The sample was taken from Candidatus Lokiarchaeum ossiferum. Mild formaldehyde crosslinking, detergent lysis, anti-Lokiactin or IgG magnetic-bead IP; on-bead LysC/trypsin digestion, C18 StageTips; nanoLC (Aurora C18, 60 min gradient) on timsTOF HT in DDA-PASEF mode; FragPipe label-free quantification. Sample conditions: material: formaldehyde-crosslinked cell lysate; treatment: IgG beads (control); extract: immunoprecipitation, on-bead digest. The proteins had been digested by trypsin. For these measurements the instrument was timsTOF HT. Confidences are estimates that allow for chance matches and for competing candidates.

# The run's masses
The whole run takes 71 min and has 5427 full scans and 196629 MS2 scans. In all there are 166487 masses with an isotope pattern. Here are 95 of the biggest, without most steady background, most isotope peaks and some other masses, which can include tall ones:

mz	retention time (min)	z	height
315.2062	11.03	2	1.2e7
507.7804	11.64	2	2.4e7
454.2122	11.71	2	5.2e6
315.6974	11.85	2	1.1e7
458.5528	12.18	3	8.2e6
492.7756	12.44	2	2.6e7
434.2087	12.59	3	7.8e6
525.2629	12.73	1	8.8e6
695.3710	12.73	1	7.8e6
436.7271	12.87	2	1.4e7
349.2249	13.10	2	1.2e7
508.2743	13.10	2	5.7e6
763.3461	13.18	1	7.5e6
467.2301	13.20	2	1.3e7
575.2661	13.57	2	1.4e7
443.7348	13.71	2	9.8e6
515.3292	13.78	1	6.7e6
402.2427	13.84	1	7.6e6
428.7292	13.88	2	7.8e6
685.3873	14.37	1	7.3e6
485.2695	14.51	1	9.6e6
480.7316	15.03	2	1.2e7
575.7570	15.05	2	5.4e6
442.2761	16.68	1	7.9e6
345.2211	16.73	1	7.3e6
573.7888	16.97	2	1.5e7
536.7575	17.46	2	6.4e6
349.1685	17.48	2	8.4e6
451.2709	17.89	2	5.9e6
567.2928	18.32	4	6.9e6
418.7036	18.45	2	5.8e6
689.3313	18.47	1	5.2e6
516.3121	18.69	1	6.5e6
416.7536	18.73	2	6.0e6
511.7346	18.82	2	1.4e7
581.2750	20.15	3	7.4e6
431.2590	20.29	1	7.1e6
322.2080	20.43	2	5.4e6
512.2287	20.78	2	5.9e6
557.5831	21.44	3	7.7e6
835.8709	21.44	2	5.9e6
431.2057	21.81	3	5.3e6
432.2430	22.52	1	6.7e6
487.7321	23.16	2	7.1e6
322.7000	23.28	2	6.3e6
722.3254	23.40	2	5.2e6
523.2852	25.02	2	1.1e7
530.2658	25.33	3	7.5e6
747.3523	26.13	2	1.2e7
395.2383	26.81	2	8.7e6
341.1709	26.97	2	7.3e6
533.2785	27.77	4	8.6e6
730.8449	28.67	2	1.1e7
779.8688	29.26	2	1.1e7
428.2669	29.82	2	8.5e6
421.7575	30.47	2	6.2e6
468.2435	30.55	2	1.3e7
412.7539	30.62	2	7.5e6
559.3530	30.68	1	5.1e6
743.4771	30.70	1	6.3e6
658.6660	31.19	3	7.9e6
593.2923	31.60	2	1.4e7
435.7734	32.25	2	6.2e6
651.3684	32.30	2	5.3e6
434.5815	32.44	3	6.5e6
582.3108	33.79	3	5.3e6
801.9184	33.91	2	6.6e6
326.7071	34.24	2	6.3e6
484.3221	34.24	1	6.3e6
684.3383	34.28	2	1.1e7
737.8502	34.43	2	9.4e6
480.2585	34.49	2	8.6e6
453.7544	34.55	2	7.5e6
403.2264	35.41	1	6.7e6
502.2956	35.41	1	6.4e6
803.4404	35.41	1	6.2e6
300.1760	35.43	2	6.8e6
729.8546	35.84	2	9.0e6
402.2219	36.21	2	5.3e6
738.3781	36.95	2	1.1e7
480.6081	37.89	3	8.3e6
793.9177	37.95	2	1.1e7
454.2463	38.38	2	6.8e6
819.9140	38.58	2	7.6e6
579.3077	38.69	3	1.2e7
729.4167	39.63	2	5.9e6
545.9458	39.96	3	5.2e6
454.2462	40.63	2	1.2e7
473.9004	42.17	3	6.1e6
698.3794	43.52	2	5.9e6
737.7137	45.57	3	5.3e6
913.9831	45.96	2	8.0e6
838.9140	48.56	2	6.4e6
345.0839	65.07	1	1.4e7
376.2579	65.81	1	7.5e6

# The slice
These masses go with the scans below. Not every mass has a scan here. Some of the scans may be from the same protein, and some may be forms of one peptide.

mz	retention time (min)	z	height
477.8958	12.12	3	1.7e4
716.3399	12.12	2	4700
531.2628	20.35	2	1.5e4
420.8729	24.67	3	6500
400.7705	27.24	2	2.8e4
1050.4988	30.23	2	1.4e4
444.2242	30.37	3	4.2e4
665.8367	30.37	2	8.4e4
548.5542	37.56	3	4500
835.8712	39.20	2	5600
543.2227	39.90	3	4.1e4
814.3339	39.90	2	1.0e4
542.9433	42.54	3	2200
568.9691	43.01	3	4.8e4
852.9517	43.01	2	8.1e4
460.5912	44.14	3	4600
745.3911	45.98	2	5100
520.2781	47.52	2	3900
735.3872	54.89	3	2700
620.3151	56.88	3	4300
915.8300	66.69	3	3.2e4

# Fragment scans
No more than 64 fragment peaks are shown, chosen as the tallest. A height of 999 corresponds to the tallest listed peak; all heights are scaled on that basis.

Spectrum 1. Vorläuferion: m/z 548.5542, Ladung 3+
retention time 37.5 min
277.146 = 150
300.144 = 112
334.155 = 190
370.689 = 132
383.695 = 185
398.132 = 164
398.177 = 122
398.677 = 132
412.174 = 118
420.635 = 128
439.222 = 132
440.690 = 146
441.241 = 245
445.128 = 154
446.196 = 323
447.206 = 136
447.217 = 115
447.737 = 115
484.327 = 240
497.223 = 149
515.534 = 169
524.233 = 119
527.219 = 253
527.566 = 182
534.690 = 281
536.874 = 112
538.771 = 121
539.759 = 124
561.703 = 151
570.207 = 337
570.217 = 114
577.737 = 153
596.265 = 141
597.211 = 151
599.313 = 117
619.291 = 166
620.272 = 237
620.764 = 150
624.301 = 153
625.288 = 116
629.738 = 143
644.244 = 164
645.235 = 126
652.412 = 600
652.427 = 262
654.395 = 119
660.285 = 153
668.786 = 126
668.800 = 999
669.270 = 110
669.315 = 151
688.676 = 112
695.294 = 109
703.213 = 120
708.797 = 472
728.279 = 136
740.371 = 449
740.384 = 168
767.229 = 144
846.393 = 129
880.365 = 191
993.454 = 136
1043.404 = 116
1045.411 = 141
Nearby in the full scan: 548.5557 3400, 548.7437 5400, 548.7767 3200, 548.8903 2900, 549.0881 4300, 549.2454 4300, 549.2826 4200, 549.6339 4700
Sequence: M(ox)C(cam)PSC(cam)DHPMAFFK
Confidence in the match: high, 90%
Lower-ranked matches: nothing close
Annotated peaks: y(6)^2 (370.689) | y(7)^2 (439.222) | y(3) (441.241) | y(10)^2 (620.272) | y(11)-NH3^2 (660.285) | y(11)^2 (668.800) | y(6) (740.384) | b(6) (767.229)

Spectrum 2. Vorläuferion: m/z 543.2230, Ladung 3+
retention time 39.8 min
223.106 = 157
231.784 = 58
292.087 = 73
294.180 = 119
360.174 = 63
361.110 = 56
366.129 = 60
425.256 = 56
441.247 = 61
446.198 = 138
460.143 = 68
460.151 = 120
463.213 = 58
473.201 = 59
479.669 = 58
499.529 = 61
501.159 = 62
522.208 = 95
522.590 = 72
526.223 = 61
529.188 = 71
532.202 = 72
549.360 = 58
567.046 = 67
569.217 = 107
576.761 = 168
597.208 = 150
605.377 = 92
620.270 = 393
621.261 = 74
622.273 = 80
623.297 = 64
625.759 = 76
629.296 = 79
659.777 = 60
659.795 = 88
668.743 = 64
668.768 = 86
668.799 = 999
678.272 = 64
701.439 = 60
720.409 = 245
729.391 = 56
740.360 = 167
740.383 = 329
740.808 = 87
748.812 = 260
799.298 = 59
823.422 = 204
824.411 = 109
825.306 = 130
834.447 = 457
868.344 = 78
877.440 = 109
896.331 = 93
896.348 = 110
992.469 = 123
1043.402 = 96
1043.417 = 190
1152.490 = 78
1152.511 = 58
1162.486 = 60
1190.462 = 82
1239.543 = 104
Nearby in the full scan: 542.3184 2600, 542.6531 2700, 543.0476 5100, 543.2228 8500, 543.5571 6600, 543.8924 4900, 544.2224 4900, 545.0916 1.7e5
Compared with scan 1, the neutral mass is about 15.99 Da lighter. The peaks in common include scan 1's y(3), y(6), y(10)^2 and y(11)^2.
Sequence: MC(cam)PSC(cam)DHPMAFFK
Confidence in the match: very high, 99%
Lower-ranked matches: nothing close
Annotated peaks: y(2) (294.180) | y(3) (441.247) | y(11)^3 (446.198) | int. PSC(cam)D (460.151) | y(9)^2 (576.761) | int. PSC(cam)DH (597.208) | y(10)^2 (620.270) | y(11)-H2O^2 (659.795) | y(11)^2 (668.799) | y(6) (740.383) | y(12)^2 (748.812) | y(7) (877.440) | y(8) (992.469) | y(9) (1152.490) | y(10) (1239.543)

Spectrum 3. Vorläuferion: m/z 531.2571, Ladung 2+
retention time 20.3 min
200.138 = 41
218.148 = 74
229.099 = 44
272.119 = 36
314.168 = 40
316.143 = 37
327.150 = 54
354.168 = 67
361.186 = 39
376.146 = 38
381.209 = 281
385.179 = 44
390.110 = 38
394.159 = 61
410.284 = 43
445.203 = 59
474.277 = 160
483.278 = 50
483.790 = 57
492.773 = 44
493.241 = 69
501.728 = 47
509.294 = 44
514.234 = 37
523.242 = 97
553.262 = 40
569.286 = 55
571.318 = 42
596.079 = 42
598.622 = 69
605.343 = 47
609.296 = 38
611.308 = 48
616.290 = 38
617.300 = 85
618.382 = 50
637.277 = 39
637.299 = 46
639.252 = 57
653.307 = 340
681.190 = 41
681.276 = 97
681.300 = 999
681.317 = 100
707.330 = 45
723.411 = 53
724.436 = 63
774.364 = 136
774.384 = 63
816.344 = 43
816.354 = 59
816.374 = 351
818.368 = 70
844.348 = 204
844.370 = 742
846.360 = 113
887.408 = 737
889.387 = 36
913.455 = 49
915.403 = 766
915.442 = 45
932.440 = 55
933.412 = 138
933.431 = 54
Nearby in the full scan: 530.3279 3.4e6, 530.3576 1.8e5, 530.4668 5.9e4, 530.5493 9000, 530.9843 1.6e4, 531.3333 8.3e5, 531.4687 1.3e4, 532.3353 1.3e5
Sequence: MRYTEYAK
Confidence in the match: high, 95%
Lower-ranked matches: nothing close
Annotated peaks: y(2)-H2O (200.138) | y(2) (218.148) | int. YTE-H2O (376.146) | y(3) (381.209) | int. YTE (394.159) | y(5) (611.308) | a(5) (653.307) | b(5) (681.300) | y(6) (774.364) | b(6) (844.370) | a(7) (887.408) | y(7)-NH3 (913.455) | b(7) (915.403)

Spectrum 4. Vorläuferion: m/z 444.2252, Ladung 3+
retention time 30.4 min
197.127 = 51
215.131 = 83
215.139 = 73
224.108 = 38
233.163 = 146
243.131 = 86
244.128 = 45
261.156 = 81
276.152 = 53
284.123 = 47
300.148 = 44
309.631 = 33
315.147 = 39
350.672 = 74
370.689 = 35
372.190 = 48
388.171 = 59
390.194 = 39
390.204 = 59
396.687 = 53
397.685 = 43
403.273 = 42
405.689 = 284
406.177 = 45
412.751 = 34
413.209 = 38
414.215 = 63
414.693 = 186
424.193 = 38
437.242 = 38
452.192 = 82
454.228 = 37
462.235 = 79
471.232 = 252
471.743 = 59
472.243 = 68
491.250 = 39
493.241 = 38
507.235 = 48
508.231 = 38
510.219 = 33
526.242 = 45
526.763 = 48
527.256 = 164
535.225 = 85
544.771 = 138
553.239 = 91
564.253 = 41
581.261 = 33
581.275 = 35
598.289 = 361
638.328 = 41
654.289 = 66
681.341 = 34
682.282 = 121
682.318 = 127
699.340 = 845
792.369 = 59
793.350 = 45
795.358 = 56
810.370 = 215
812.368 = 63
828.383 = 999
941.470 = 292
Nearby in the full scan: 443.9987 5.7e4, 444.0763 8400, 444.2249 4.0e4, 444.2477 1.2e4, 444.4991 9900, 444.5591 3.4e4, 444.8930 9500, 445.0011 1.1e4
Sequence: EIFLETANHEK
Confidence in the match: very high, 99%
Lower-ranked matches: nothing close
Annotated peaks: a(2) (215.139) | int. IF-CO (233.163) | b(2) (243.131) | int. IF (261.156) | y(2) (276.152) | b(3)-H2O (372.190) | b(3) (390.204) | y(7)-H2O^2 (405.689) | y(7)-NH3^2 (406.177) | y(3) (413.209) | y(7)^2 (414.693) | int. TANH (424.193) | y(8)-H2O^2 (462.235) | y(8)^2 (471.232) | int. FLET (491.250) | y(4) (527.256) | y(9)^2 (544.771) | y(5)-NH3 (581.261) | y(5) (598.289) | y(6)-H2O (681.341) | y(6)-NH3 (682.318) | y(6) (699.340) | y(7)-H2O (810.370) | y(7) (828.383) | y(8) (941.470)

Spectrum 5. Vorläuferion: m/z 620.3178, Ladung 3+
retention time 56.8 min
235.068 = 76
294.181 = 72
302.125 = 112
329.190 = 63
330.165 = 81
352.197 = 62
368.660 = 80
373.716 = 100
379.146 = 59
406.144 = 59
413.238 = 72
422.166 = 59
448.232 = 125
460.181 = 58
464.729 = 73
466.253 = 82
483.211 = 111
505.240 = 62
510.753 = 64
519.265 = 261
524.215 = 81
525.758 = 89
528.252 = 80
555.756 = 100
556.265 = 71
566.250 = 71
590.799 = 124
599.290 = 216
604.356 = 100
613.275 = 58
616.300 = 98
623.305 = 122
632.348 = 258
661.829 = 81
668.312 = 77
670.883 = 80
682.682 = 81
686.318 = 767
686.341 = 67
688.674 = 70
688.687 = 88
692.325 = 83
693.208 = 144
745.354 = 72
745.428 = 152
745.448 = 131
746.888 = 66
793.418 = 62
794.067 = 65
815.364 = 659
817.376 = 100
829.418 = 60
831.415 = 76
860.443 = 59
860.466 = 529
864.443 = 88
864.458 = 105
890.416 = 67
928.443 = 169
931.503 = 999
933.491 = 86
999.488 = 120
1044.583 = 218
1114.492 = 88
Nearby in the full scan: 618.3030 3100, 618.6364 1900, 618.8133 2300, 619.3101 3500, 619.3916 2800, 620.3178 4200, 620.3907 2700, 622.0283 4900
Sequence: RYQAILDALESASM(ox)FK
Confidence in the match: very high, 99%
Lower-ranked matches: nothing close
Annotated peaks: y(2) (294.181) | int. LES (330.165) | int. AILD (413.238) | b(3) (448.232) | y(8)^2 (464.729) | b(8)^2 (466.253) | b(4) (519.265) | y(4) (528.252) | y(5) (599.290) | a(5) (604.356) | b(5) (632.348) | y(12)-H2O^2 (661.829) | y(6)-H2O (668.312) | y(6) (686.318) | b(6) (745.428) | y(7) (815.364) | b(7) (860.466) | y(8)-CH4SO (864.443) | y(8) (928.443) | b(8) (931.503) | y(9) (999.488) | b(9) (1044.583) | y(10) (1114.492)

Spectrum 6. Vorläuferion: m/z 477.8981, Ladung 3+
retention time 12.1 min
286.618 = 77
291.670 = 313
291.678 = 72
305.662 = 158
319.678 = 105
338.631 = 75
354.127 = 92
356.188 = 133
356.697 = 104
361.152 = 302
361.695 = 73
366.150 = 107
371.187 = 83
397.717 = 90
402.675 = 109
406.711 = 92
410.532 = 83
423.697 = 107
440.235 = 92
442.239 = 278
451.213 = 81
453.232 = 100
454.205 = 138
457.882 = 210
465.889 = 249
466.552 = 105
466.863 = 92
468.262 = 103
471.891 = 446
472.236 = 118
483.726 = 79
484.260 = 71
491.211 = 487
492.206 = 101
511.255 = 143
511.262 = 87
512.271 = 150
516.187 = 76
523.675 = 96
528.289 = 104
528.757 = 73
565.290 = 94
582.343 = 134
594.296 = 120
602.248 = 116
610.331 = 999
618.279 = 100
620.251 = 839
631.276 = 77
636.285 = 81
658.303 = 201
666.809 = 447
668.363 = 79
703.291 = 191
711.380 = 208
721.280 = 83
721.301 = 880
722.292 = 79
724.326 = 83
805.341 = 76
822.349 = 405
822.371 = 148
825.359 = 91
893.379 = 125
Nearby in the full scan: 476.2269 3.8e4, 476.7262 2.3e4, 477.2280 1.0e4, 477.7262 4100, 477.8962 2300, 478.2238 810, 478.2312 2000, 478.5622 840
Sequence: VGREPATTEDNDK
Confidence in the match: very high, 99%
Lower-ranked matches: nothing close
Annotated peaks: b(7)^2 (356.188) | y(6)^2 (361.152) | b(8)-H2O^2 (397.717) | y(7)-H2O^2 (402.675) | b(8)^2 (406.711) | b(4) (442.239) | precursor-H2O^3 (471.891) | y(4) (491.211) | b(10)^2 (528.757) | y(5)-H2O (602.248) | b(6) (610.331) | y(5) (620.251) | y(12)-NH3^2 (658.303) | y(12)^2 (666.809) | y(6)-H2O (703.291) | b(7) (711.380) | y(6) (721.301) | y(7) (822.349) | y(8) (893.379)

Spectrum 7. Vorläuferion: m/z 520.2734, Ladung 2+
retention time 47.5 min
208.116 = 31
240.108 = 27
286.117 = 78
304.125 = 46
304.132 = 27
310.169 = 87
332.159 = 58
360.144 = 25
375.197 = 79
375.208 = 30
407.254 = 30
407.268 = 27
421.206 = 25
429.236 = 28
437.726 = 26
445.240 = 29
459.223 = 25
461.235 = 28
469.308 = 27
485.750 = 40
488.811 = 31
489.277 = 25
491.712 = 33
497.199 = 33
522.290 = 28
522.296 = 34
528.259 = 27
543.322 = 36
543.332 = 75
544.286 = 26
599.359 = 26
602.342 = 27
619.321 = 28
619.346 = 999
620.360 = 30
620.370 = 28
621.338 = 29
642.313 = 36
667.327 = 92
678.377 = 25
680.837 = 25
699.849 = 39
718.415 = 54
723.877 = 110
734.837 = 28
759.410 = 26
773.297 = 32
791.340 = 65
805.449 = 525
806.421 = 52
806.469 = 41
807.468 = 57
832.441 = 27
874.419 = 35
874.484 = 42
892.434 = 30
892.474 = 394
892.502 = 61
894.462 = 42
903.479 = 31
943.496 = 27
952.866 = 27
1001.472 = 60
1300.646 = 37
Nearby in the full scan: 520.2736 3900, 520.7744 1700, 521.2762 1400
Sequence: FSSVPDFLK
Confidence in the match: very high, 99%
Lower-ranked matches: nothing close
Annotated peaks: b(3)-H2O (304.132) | y(3) (407.268) | b(4) (421.206) | int. VPDF (459.223) | y(4) (522.290) | y(5) (619.346) | y(6) (718.415) | y(7) (805.449) | y(8)-H2O (874.484) | y(8) (892.474)

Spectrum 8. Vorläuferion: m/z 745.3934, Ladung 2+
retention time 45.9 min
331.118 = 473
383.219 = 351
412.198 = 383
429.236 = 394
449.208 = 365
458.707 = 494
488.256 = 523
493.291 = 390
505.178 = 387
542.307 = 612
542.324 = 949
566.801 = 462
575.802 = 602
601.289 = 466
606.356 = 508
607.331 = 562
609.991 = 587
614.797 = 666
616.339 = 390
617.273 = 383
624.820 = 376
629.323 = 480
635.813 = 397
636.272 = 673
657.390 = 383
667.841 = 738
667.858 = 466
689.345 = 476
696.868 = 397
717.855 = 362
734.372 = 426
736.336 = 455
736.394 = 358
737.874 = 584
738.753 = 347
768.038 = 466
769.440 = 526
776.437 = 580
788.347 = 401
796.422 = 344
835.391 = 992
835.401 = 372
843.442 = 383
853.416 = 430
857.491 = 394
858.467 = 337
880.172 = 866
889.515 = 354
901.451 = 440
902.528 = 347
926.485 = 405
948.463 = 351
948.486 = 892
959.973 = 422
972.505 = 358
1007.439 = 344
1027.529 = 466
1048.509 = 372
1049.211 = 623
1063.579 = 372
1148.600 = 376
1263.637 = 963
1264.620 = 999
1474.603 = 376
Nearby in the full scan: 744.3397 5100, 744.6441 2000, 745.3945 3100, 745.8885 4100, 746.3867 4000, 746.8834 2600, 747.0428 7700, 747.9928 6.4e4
Sequence: IISDLINSDPQFK
Confidence in the match: high, 90%
Lower-ranked matches: nothing close
Annotated peaks: b(4) (429.236) | b(5) (542.324) | precursor-H2O^2 (736.394) | b(7) (769.440) | y(7) (835.391) | y(8) (948.486) | y(11) (1263.637)

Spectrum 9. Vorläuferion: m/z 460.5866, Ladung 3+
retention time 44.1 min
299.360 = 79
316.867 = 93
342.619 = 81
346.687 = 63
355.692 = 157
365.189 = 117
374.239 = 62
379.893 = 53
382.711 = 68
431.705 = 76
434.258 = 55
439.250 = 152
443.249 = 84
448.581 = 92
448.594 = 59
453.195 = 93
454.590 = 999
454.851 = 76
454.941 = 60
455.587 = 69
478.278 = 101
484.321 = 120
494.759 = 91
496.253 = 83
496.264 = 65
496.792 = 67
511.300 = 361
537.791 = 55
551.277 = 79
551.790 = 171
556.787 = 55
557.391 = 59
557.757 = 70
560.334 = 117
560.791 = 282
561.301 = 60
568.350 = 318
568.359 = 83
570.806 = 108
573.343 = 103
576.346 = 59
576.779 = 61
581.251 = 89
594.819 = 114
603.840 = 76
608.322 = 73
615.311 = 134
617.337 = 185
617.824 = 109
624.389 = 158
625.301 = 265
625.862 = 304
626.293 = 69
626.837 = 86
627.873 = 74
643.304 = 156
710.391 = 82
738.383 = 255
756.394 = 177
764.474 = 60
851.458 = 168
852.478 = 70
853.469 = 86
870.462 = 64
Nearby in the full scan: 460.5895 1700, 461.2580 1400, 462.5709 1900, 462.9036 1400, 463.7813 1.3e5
Sequence: EDLREILHNIK
Confidence in the match: high, 90%
Lower-ranked matches: nothing close
Annotated peaks: y(3) (374.239) | precursor-H2O^3 (454.590) | int. ILHN (478.278) | b(8)-H2O^2 (494.759) | b(4)-H2O (496.253) | y(4) (511.300) | b(9)-H2O^2 (551.790) | b(9)^2 (560.791) | y(9)^2 (568.350) | b(10)-H2O^2 (608.322) | a(5) (615.311) | b(10)^2 (617.337) | y(5) (624.389) | b(5)-H2O (625.301) | y(10)^2 (625.862) | b(5) (643.304) | b(6)-H2O (738.383) | b(6) (756.394) | b(7)-H2O (851.458)

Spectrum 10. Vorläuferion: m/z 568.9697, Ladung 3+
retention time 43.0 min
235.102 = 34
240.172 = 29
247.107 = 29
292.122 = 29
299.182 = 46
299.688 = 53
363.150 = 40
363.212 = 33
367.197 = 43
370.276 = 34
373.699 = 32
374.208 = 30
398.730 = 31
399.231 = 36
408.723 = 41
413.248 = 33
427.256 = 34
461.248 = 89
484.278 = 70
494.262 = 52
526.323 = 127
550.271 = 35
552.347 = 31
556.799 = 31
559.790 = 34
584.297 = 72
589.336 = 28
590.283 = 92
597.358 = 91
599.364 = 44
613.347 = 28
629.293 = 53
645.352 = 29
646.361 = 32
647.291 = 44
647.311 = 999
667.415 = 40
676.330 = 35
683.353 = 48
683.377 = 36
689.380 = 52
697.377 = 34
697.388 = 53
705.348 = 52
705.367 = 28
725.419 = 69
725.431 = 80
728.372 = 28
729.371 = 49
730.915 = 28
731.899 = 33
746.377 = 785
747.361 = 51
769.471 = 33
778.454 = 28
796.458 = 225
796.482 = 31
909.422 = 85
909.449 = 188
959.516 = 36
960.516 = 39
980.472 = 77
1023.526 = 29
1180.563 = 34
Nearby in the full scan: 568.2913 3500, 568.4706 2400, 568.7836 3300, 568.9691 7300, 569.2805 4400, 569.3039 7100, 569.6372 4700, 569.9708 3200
Sequence: LVEALAQAYVGESQAR
Confidence in the match: very high, 99%
Lower-ranked matches: nothing close
Annotated peaks: y(7)^2 (373.699) | y(3) (374.208) | y(4) (461.248) | b(5) (526.323) | y(5) (590.283) | b(6) (597.358) | y(6)-H2O (629.293) | y(6) (647.311) | b(7) (725.419) | y(7)-H2O (728.372) | y(7) (746.377) | b(8)-H2O (778.454) | b(8) (796.458) | y(8) (909.449) | b(9) (959.516) | b(9) iso1 (960.516) | y(9) (980.472)

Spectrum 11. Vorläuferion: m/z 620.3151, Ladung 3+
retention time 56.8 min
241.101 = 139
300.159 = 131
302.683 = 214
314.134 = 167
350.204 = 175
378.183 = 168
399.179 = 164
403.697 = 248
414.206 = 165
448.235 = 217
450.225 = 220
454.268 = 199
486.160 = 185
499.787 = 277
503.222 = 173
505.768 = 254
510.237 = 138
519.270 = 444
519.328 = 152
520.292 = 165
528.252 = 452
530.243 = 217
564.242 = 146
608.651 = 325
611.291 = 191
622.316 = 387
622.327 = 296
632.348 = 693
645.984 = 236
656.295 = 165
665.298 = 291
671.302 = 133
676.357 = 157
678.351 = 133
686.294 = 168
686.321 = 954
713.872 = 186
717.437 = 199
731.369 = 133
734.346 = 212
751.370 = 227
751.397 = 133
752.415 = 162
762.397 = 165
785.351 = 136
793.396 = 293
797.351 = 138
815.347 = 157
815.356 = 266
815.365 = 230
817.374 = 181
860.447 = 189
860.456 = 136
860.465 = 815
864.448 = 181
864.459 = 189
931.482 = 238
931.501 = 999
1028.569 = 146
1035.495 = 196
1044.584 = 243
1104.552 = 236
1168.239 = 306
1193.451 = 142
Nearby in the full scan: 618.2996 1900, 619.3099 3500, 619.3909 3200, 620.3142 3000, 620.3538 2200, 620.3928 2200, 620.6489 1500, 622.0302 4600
The same precursor as scan 5 and at about the same time. Shared peaks include that scan's b(4), b(5), b(7), b(8), b(9), y(4), y(6) and y(7).
Sequence: RYQAILDALESASM(ox)FK
Confidence in the match: very high, 99%
Lower-ranked matches: nothing close
Annotated peaks: int. LDA (300.159) | y(7)-H2O^2 (399.179) | b(3) (448.235) | y(4)-H2O (510.237) | b(4) (519.270) | y(4) (528.252) | b(11)-NH3^2 (622.316) | b(5) (632.348) | y(6) (686.321) | y(7)-CH4SO (751.370) | y(7)-H2O (797.351) | y(7) (815.365) | b(7) (860.465) | y(8)-CH4SO (864.448) | b(8) (931.501) | b(9) (1044.584)

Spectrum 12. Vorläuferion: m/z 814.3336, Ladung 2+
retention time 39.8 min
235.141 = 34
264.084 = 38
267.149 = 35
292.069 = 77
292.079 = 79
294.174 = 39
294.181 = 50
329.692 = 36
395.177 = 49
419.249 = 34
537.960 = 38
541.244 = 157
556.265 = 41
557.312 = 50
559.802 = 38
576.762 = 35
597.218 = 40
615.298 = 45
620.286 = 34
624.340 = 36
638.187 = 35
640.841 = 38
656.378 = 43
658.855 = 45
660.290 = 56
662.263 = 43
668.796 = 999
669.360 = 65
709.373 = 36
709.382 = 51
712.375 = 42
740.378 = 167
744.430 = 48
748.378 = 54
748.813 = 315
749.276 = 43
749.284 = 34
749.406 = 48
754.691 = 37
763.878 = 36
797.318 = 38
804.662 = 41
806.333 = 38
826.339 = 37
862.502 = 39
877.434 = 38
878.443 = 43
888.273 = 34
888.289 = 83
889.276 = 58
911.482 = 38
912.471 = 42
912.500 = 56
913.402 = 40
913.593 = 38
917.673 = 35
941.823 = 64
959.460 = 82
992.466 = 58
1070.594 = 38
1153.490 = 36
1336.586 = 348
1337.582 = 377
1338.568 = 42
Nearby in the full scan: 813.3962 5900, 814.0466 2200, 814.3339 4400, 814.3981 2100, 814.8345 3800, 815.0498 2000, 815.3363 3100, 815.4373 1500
Same neutral mass as scan 2, in a different charge state and at about the same time. Recurring here: scan 2's y(2), y(6), y(7), y(8), y(9)^2, y(11)^2 and y(12)^2.
Sequence: MC(cam)PSC(cam)DHPMAFFK
Confidence in the match: very high, 99%
Lower-ranked matches: nothing close
Annotated peaks: a(2) (264.084) | b(2) (292.079) | y(2) (294.181) | y(9)^2 (576.762) | y(11)-NH3^2 (660.290) | y(11)^2 (668.796) | y(6) (740.378) | y(12)^2 (748.813) | y(7) (877.434) | b(7) (888.273) | y(8) (992.466) | y(11) (1336.586) | y(11) iso1 (1337.582)

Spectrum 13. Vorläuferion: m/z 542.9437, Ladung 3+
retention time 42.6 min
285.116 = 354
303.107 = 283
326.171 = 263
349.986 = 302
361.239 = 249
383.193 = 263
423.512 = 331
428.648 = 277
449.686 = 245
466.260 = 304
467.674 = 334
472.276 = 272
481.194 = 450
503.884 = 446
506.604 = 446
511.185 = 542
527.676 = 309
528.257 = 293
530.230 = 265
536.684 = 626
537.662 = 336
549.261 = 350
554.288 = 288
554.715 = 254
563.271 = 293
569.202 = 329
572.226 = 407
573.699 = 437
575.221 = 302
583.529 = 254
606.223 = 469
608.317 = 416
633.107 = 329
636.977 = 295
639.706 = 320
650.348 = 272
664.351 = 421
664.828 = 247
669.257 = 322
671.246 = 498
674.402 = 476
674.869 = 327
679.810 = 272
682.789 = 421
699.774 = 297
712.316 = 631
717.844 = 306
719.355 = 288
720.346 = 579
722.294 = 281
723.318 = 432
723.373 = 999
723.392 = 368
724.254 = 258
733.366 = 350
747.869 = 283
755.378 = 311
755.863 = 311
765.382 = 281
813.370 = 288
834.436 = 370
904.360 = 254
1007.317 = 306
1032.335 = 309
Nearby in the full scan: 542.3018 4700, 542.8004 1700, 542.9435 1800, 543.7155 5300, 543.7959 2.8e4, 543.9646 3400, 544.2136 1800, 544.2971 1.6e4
Sequence: VAQHDIEC(cam)ALETIK
Confidence in the match: high, 90%
Lower-ranked matches: nothing close
Annotated peaks: y(3) (361.239) | y(4)-H2O (472.276) | b(6) (664.351) | y(11)^2 (664.828) | y(6) (674.402) | y(12)-NH3^2 (720.346) | y(13)-H2O^2 (755.378) | y(13)-NH3^2 (755.863) | y(7) (834.436)

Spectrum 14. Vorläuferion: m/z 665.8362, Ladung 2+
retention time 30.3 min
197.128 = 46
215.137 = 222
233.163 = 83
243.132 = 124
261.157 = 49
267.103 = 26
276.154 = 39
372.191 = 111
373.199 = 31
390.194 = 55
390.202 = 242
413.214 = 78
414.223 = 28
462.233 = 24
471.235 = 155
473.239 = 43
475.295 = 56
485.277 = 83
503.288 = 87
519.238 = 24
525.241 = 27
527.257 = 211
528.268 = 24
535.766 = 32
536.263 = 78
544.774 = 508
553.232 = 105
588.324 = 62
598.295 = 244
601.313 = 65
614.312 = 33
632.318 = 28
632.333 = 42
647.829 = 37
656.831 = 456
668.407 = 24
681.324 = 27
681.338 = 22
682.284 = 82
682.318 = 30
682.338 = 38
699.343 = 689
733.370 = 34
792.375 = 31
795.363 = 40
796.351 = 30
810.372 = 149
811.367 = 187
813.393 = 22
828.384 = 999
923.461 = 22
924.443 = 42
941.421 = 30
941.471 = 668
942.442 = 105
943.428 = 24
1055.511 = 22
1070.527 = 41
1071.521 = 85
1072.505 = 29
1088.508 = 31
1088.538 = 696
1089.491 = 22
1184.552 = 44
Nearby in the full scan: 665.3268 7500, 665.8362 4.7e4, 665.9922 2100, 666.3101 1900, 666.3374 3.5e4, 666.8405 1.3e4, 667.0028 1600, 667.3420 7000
The same neutral mass as scan 4, at another charge and at about the same time. Shared peaks include scan 4's y(3), y(4), y(5), y(6), y(7), y(8), y(8)^2 and y(9)^2.
Sequence: EIFLETANHEK
Confidence in the match: very high, 99%
Lower-ranked matches: nothing close
Annotated peaks: a(2) (215.137) | int. IF-CO (233.163) | b(2) (243.132) | int. IF (261.157) | y(2) (276.154) | b(3)-H2O (372.191) | b(3) (390.202) | y(3) (413.214) | y(8)-H2O^2 (462.233) | y(8)^2 (471.235) | b(4)-H2O (485.277) | b(4) (503.288) | y(4) (527.257) | b(9)^2 (528.268) | y(9)-H2O^2 (535.766) | y(9)-NH3^2 (536.263) | y(9)^2 (544.774) | y(5) (598.295) | y(10)^2 (601.313) | b(5)-H2O (614.312) | b(5) (632.333) | precursor-H2O^2 (656.831) | y(6)-H2O (681.338) | y(6)-NH3 (682.318) | y(6) (699.343) | b(6) (733.370) | y(7)-H2O (810.372) | y(7)-NH3 (811.367) | y(7) (828.384) | y(8)-H2O (923.461) | y(8)-NH3 (924.443) | y(8) (941.471) | b(9) (1055.511) | y(9)-H2O (1070.527) | y(9)-NH3 (1071.521) | y(9) (1088.538) | b(10) (1184.552)

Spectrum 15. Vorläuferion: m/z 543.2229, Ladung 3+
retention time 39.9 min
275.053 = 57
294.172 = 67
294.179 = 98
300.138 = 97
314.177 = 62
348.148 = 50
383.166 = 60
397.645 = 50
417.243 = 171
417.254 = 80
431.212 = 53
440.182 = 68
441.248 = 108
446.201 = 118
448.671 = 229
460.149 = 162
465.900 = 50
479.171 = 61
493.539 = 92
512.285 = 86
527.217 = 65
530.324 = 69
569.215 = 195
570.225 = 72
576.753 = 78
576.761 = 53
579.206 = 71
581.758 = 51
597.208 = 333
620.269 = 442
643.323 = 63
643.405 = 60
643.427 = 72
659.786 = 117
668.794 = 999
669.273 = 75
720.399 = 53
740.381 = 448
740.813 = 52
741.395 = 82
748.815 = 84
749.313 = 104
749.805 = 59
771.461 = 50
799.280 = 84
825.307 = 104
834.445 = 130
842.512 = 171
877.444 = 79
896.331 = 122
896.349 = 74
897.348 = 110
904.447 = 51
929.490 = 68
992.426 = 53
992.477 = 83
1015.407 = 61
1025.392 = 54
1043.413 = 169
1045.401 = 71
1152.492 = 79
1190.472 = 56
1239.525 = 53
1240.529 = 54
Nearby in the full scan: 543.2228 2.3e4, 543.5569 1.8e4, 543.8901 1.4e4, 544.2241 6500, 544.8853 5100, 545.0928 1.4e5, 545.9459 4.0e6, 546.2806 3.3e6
The same precursor as scan 2 and at about the same time. Recurring here: that scan's y(8), y(9), y(9)^2, y(10), y(10)^2, y(11)^2, y(11)^3 and y(12)^2.
Sequence: MC(cam)PSC(cam)DHPMAFFK
Confidence in the match: very high, 99%
Lower-ranked matches: nothing close
Annotated peaks: y(2) (294.179) | int. PMA (300.138) | y(3) (441.248) | y(11)^3 (446.201) | int. PSC(cam)D (460.149) | y(4) (512.285) | y(9)^2 (576.753) | int. PSC(cam)DH (597.208) | y(10)^2 (620.269) | y(5) (643.323) | y(11)-H2O^2 (659.786) | y(11)^2 (668.794) | y(6) (740.381) | y(12)^2 (748.815) | y(12)^2 iso1 (749.313) | y(7) (877.444) | y(8) (992.477) | y(9) (1152.492) | y(10) (1239.525) | y(10) iso1 (1240.529)

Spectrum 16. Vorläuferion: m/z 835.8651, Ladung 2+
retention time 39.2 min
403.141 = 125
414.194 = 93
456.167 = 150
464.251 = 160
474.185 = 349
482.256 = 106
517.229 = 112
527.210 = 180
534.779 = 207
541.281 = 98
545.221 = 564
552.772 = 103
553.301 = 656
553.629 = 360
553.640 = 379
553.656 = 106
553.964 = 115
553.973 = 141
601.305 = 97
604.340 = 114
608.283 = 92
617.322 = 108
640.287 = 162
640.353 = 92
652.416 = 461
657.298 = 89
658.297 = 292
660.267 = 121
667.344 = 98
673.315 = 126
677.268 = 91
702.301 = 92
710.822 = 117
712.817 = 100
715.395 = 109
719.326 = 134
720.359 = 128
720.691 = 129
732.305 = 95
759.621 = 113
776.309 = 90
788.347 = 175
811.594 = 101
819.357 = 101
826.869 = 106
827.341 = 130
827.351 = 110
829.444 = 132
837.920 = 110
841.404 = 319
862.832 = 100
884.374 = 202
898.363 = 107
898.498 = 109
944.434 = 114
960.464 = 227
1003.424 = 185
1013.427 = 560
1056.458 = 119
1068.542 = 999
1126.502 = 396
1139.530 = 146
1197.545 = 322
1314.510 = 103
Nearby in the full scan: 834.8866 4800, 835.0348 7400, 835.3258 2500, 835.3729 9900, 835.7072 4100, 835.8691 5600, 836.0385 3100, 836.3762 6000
Sequence: TADGEAIEEFNMESK
Confidence in the match: high, 90%
Lower-ranked matches: nothing close
Annotated peaks: b(5)-H2O (456.167) | b(5) (474.185) | b(6)-H2O (527.210) | b(6) (545.221) | b(7)-H2O (640.287) | b(7) (658.297) | precursor-H2O^2 (826.869) | precursor-NH3^2 (827.351) | y(7) (884.374) | b(9)-H2O (898.363) | y(8) (1013.427) | y(9) (1126.502) | y(10) (1197.545)

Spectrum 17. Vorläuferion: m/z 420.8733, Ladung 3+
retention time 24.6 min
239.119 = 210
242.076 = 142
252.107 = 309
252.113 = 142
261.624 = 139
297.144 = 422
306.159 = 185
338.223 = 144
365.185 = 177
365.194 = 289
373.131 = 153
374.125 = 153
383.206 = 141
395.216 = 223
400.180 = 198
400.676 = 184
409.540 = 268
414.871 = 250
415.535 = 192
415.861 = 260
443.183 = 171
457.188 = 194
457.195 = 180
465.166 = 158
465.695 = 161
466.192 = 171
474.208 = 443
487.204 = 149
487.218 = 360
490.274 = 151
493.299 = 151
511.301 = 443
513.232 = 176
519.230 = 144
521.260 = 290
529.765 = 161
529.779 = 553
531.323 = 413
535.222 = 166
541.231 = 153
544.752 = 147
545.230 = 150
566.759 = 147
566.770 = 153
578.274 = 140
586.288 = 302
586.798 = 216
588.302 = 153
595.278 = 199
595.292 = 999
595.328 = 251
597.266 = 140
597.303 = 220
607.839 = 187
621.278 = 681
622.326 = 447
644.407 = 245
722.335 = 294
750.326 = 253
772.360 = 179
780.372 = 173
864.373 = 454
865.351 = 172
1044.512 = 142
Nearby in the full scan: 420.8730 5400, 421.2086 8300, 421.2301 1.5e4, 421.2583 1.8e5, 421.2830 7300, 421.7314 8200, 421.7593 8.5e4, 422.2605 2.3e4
Sequence: AMRDFENHLK
Confidence in the match: very high, 99%
Lower-ranked matches: nothing close
Annotated peaks: int. NHL (365.194) | precursor-H2O^3 (414.871) | b(4)-NH3 (457.188) | b(4) (474.208) | y(4) (511.301) | y(8)-NH3^2 (521.260) | y(8)^2 (529.779) | y(9)-H2O^2 (586.288) | y(9)^2 (595.292) | b(5) (621.278) | y(5)-H2O (622.326) | a(6) (722.335) | b(6) (750.326) | b(7) (864.373)

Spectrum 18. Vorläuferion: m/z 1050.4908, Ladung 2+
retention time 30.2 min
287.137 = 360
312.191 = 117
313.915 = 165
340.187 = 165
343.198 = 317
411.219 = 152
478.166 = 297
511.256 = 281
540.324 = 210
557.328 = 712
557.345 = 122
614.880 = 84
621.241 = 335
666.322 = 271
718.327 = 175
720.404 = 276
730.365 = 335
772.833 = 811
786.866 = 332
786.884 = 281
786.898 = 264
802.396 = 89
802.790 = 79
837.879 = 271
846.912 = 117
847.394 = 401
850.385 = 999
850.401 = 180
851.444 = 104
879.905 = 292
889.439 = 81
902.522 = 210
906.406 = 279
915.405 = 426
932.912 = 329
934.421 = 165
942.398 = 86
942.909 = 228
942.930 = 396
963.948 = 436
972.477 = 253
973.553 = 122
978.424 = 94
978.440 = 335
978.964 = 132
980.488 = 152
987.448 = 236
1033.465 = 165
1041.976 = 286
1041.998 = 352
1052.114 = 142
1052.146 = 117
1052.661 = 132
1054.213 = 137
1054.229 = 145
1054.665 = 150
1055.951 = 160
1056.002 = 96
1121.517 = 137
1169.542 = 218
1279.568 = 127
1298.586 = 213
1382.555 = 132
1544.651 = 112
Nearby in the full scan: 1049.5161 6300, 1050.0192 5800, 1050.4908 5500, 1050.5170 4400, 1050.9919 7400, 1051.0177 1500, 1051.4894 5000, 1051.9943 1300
Sequence: ASIAGEHHETSEMYPEIAK
Confidence in the match: high, 90%
Lower-ranked matches: nothing close
Annotated peaks: int. PEI (340.187) | b(4) (343.198) | b(6)-H2O (511.256) | y(5) (557.328) | b(7) (666.322) | y(6) (720.404) | y(7) (851.444) | y(16)-NH3^2 (906.406) | b(17)-H2O^2 (932.912) | y(8) (980.488) | b(10) (1033.465) | precursor-NH3^2 (1041.976) | y(11)-H2O (1279.568)

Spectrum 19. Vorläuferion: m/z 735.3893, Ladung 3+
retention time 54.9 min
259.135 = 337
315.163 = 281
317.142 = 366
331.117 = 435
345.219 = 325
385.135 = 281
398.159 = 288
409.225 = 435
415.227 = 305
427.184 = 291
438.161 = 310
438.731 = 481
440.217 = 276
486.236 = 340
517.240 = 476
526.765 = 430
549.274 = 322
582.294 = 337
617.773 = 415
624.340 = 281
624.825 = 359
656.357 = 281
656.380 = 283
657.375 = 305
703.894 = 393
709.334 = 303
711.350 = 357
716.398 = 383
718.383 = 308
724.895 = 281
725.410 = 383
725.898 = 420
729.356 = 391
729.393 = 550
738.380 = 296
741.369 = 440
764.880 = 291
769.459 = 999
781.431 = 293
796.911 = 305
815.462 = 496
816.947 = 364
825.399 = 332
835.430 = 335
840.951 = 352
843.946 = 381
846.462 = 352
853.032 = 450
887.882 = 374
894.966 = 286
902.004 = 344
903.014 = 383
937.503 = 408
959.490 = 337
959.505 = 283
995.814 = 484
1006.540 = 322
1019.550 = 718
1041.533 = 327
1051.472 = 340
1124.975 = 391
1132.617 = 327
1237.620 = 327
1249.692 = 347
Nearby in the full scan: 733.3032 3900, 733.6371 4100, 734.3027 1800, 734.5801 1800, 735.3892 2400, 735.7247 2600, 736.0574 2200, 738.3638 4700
Sequence: ASQDLGALTTNLSYIASTHIK
Confidence in the match: high, 90%
Lower-ranked matches: nothing close
Annotated peaks: a(3) (259.135) | int. NLS (315.163) | int. TTN (317.142) | b(4)-NH3 (385.135) | y(6) (656.380) | y(13)^2 (724.895) | precursor-H2O^3 (729.393) | b(8)-H2O (738.380) | y(7) (769.459) | y(14)^2 (781.431) | y(15)^2 (816.947) | y(17)^2 (902.004) | y(18)^2 (959.505) | y(9) (1019.550) | y(10) (1132.617)

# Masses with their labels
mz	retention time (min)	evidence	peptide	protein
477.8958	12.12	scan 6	VGREPATTEDNDK	Gelsolin-like domain-containing protein (A0ABY6HXS0)
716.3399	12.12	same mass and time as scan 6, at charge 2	VGREPATTEDNDK	Gelsolin-like domain-containing protein (A0ABY6HXS0)
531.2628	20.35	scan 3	MRYTEYAK	Ferritin-like diiron domain-containing protein (A0ABY6HTK6)
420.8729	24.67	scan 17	AMRDFENHLK	AAA+ ATPase domain-containing protein (A0ABY6HWJ9)
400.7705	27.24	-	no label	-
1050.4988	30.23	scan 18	ASIAGEHHETSEMYPEIAK	Ferritin-like diiron domain-containing protein (A0ABY6HTK6)
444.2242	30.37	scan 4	EIFLETANHEK	Ferritin-like diiron domain-containing protein (A0ABY6HTK6)
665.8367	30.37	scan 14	EIFLETANHEK	Ferritin-like diiron domain-containing protein (A0ABY6HTK6)
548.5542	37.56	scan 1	M(ox)C(cam)PSC(cam)DHPMAFFK	Ferritin-like diiron domain-containing protein (A0ABY6HTK6)
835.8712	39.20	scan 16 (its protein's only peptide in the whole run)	TADGEAIEEFNMESK	MFS transporter (A0ABY6HTF8) (rests on one peptide)
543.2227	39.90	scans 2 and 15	MC(cam)PSC(cam)DHPMAFFK	Ferritin-like diiron domain-containing protein (A0ABY6HTK6)
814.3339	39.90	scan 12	MC(cam)PSC(cam)DHPMAFFK	Ferritin-like diiron domain-containing protein (A0ABY6HTK6)
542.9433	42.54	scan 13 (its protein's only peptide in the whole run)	VAQHDIEC(cam)ALETIK	HEAT repeat domain-containing protein (A0ABY6HWJ8) (rests on one peptide)
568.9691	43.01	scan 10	LVEALAQAYVGESQAR	Ferritin-like diiron domain-containing protein (A0ABY6HTK6)
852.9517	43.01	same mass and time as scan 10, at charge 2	LVEALAQAYVGESQAR	Ferritin-like diiron domain-containing protein (A0ABY6HTK6)
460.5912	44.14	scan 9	EDLREILHNIK	Iron-containing alcohol dehydrogenase (A0ABY6I025)
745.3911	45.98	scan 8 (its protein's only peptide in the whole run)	IISDLINSDPQFK	cheB (rests on one peptide)
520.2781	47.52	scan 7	FSSVPDFLK	AAA+ ATPase domain-containing protein (A0ABY6HWJ9)
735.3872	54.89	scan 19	ASQDLGALTTNLSYIASTHIK	AAA+ ATPase domain-containing protein (A0ABY6HWJ9)
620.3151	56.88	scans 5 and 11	RYQAILDALESASM(ox)FK	Ferritin-like diiron domain-containing protein (A0ABY6HTK6)
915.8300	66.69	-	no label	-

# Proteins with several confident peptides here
- Scans 1, 2, 3, 4, 5, 10, 11, 12, 14, 15 and 18: 6 peptides of Ferritin-like diiron domain-containing protein (NEF87_002171, A0ABY6HTK6). These scans cover residues 21-44, 56-66, 110-128, 155-170 and 194-206 of its 213 residues.
- Scans 7, 17 and 19: 3 peptides of AAA+ ATPase domain-containing protein (NEF87_004165, A0ABY6HWJ9). These scans cover residues 109-117, 397-406 and 429-449 of its 489 residues.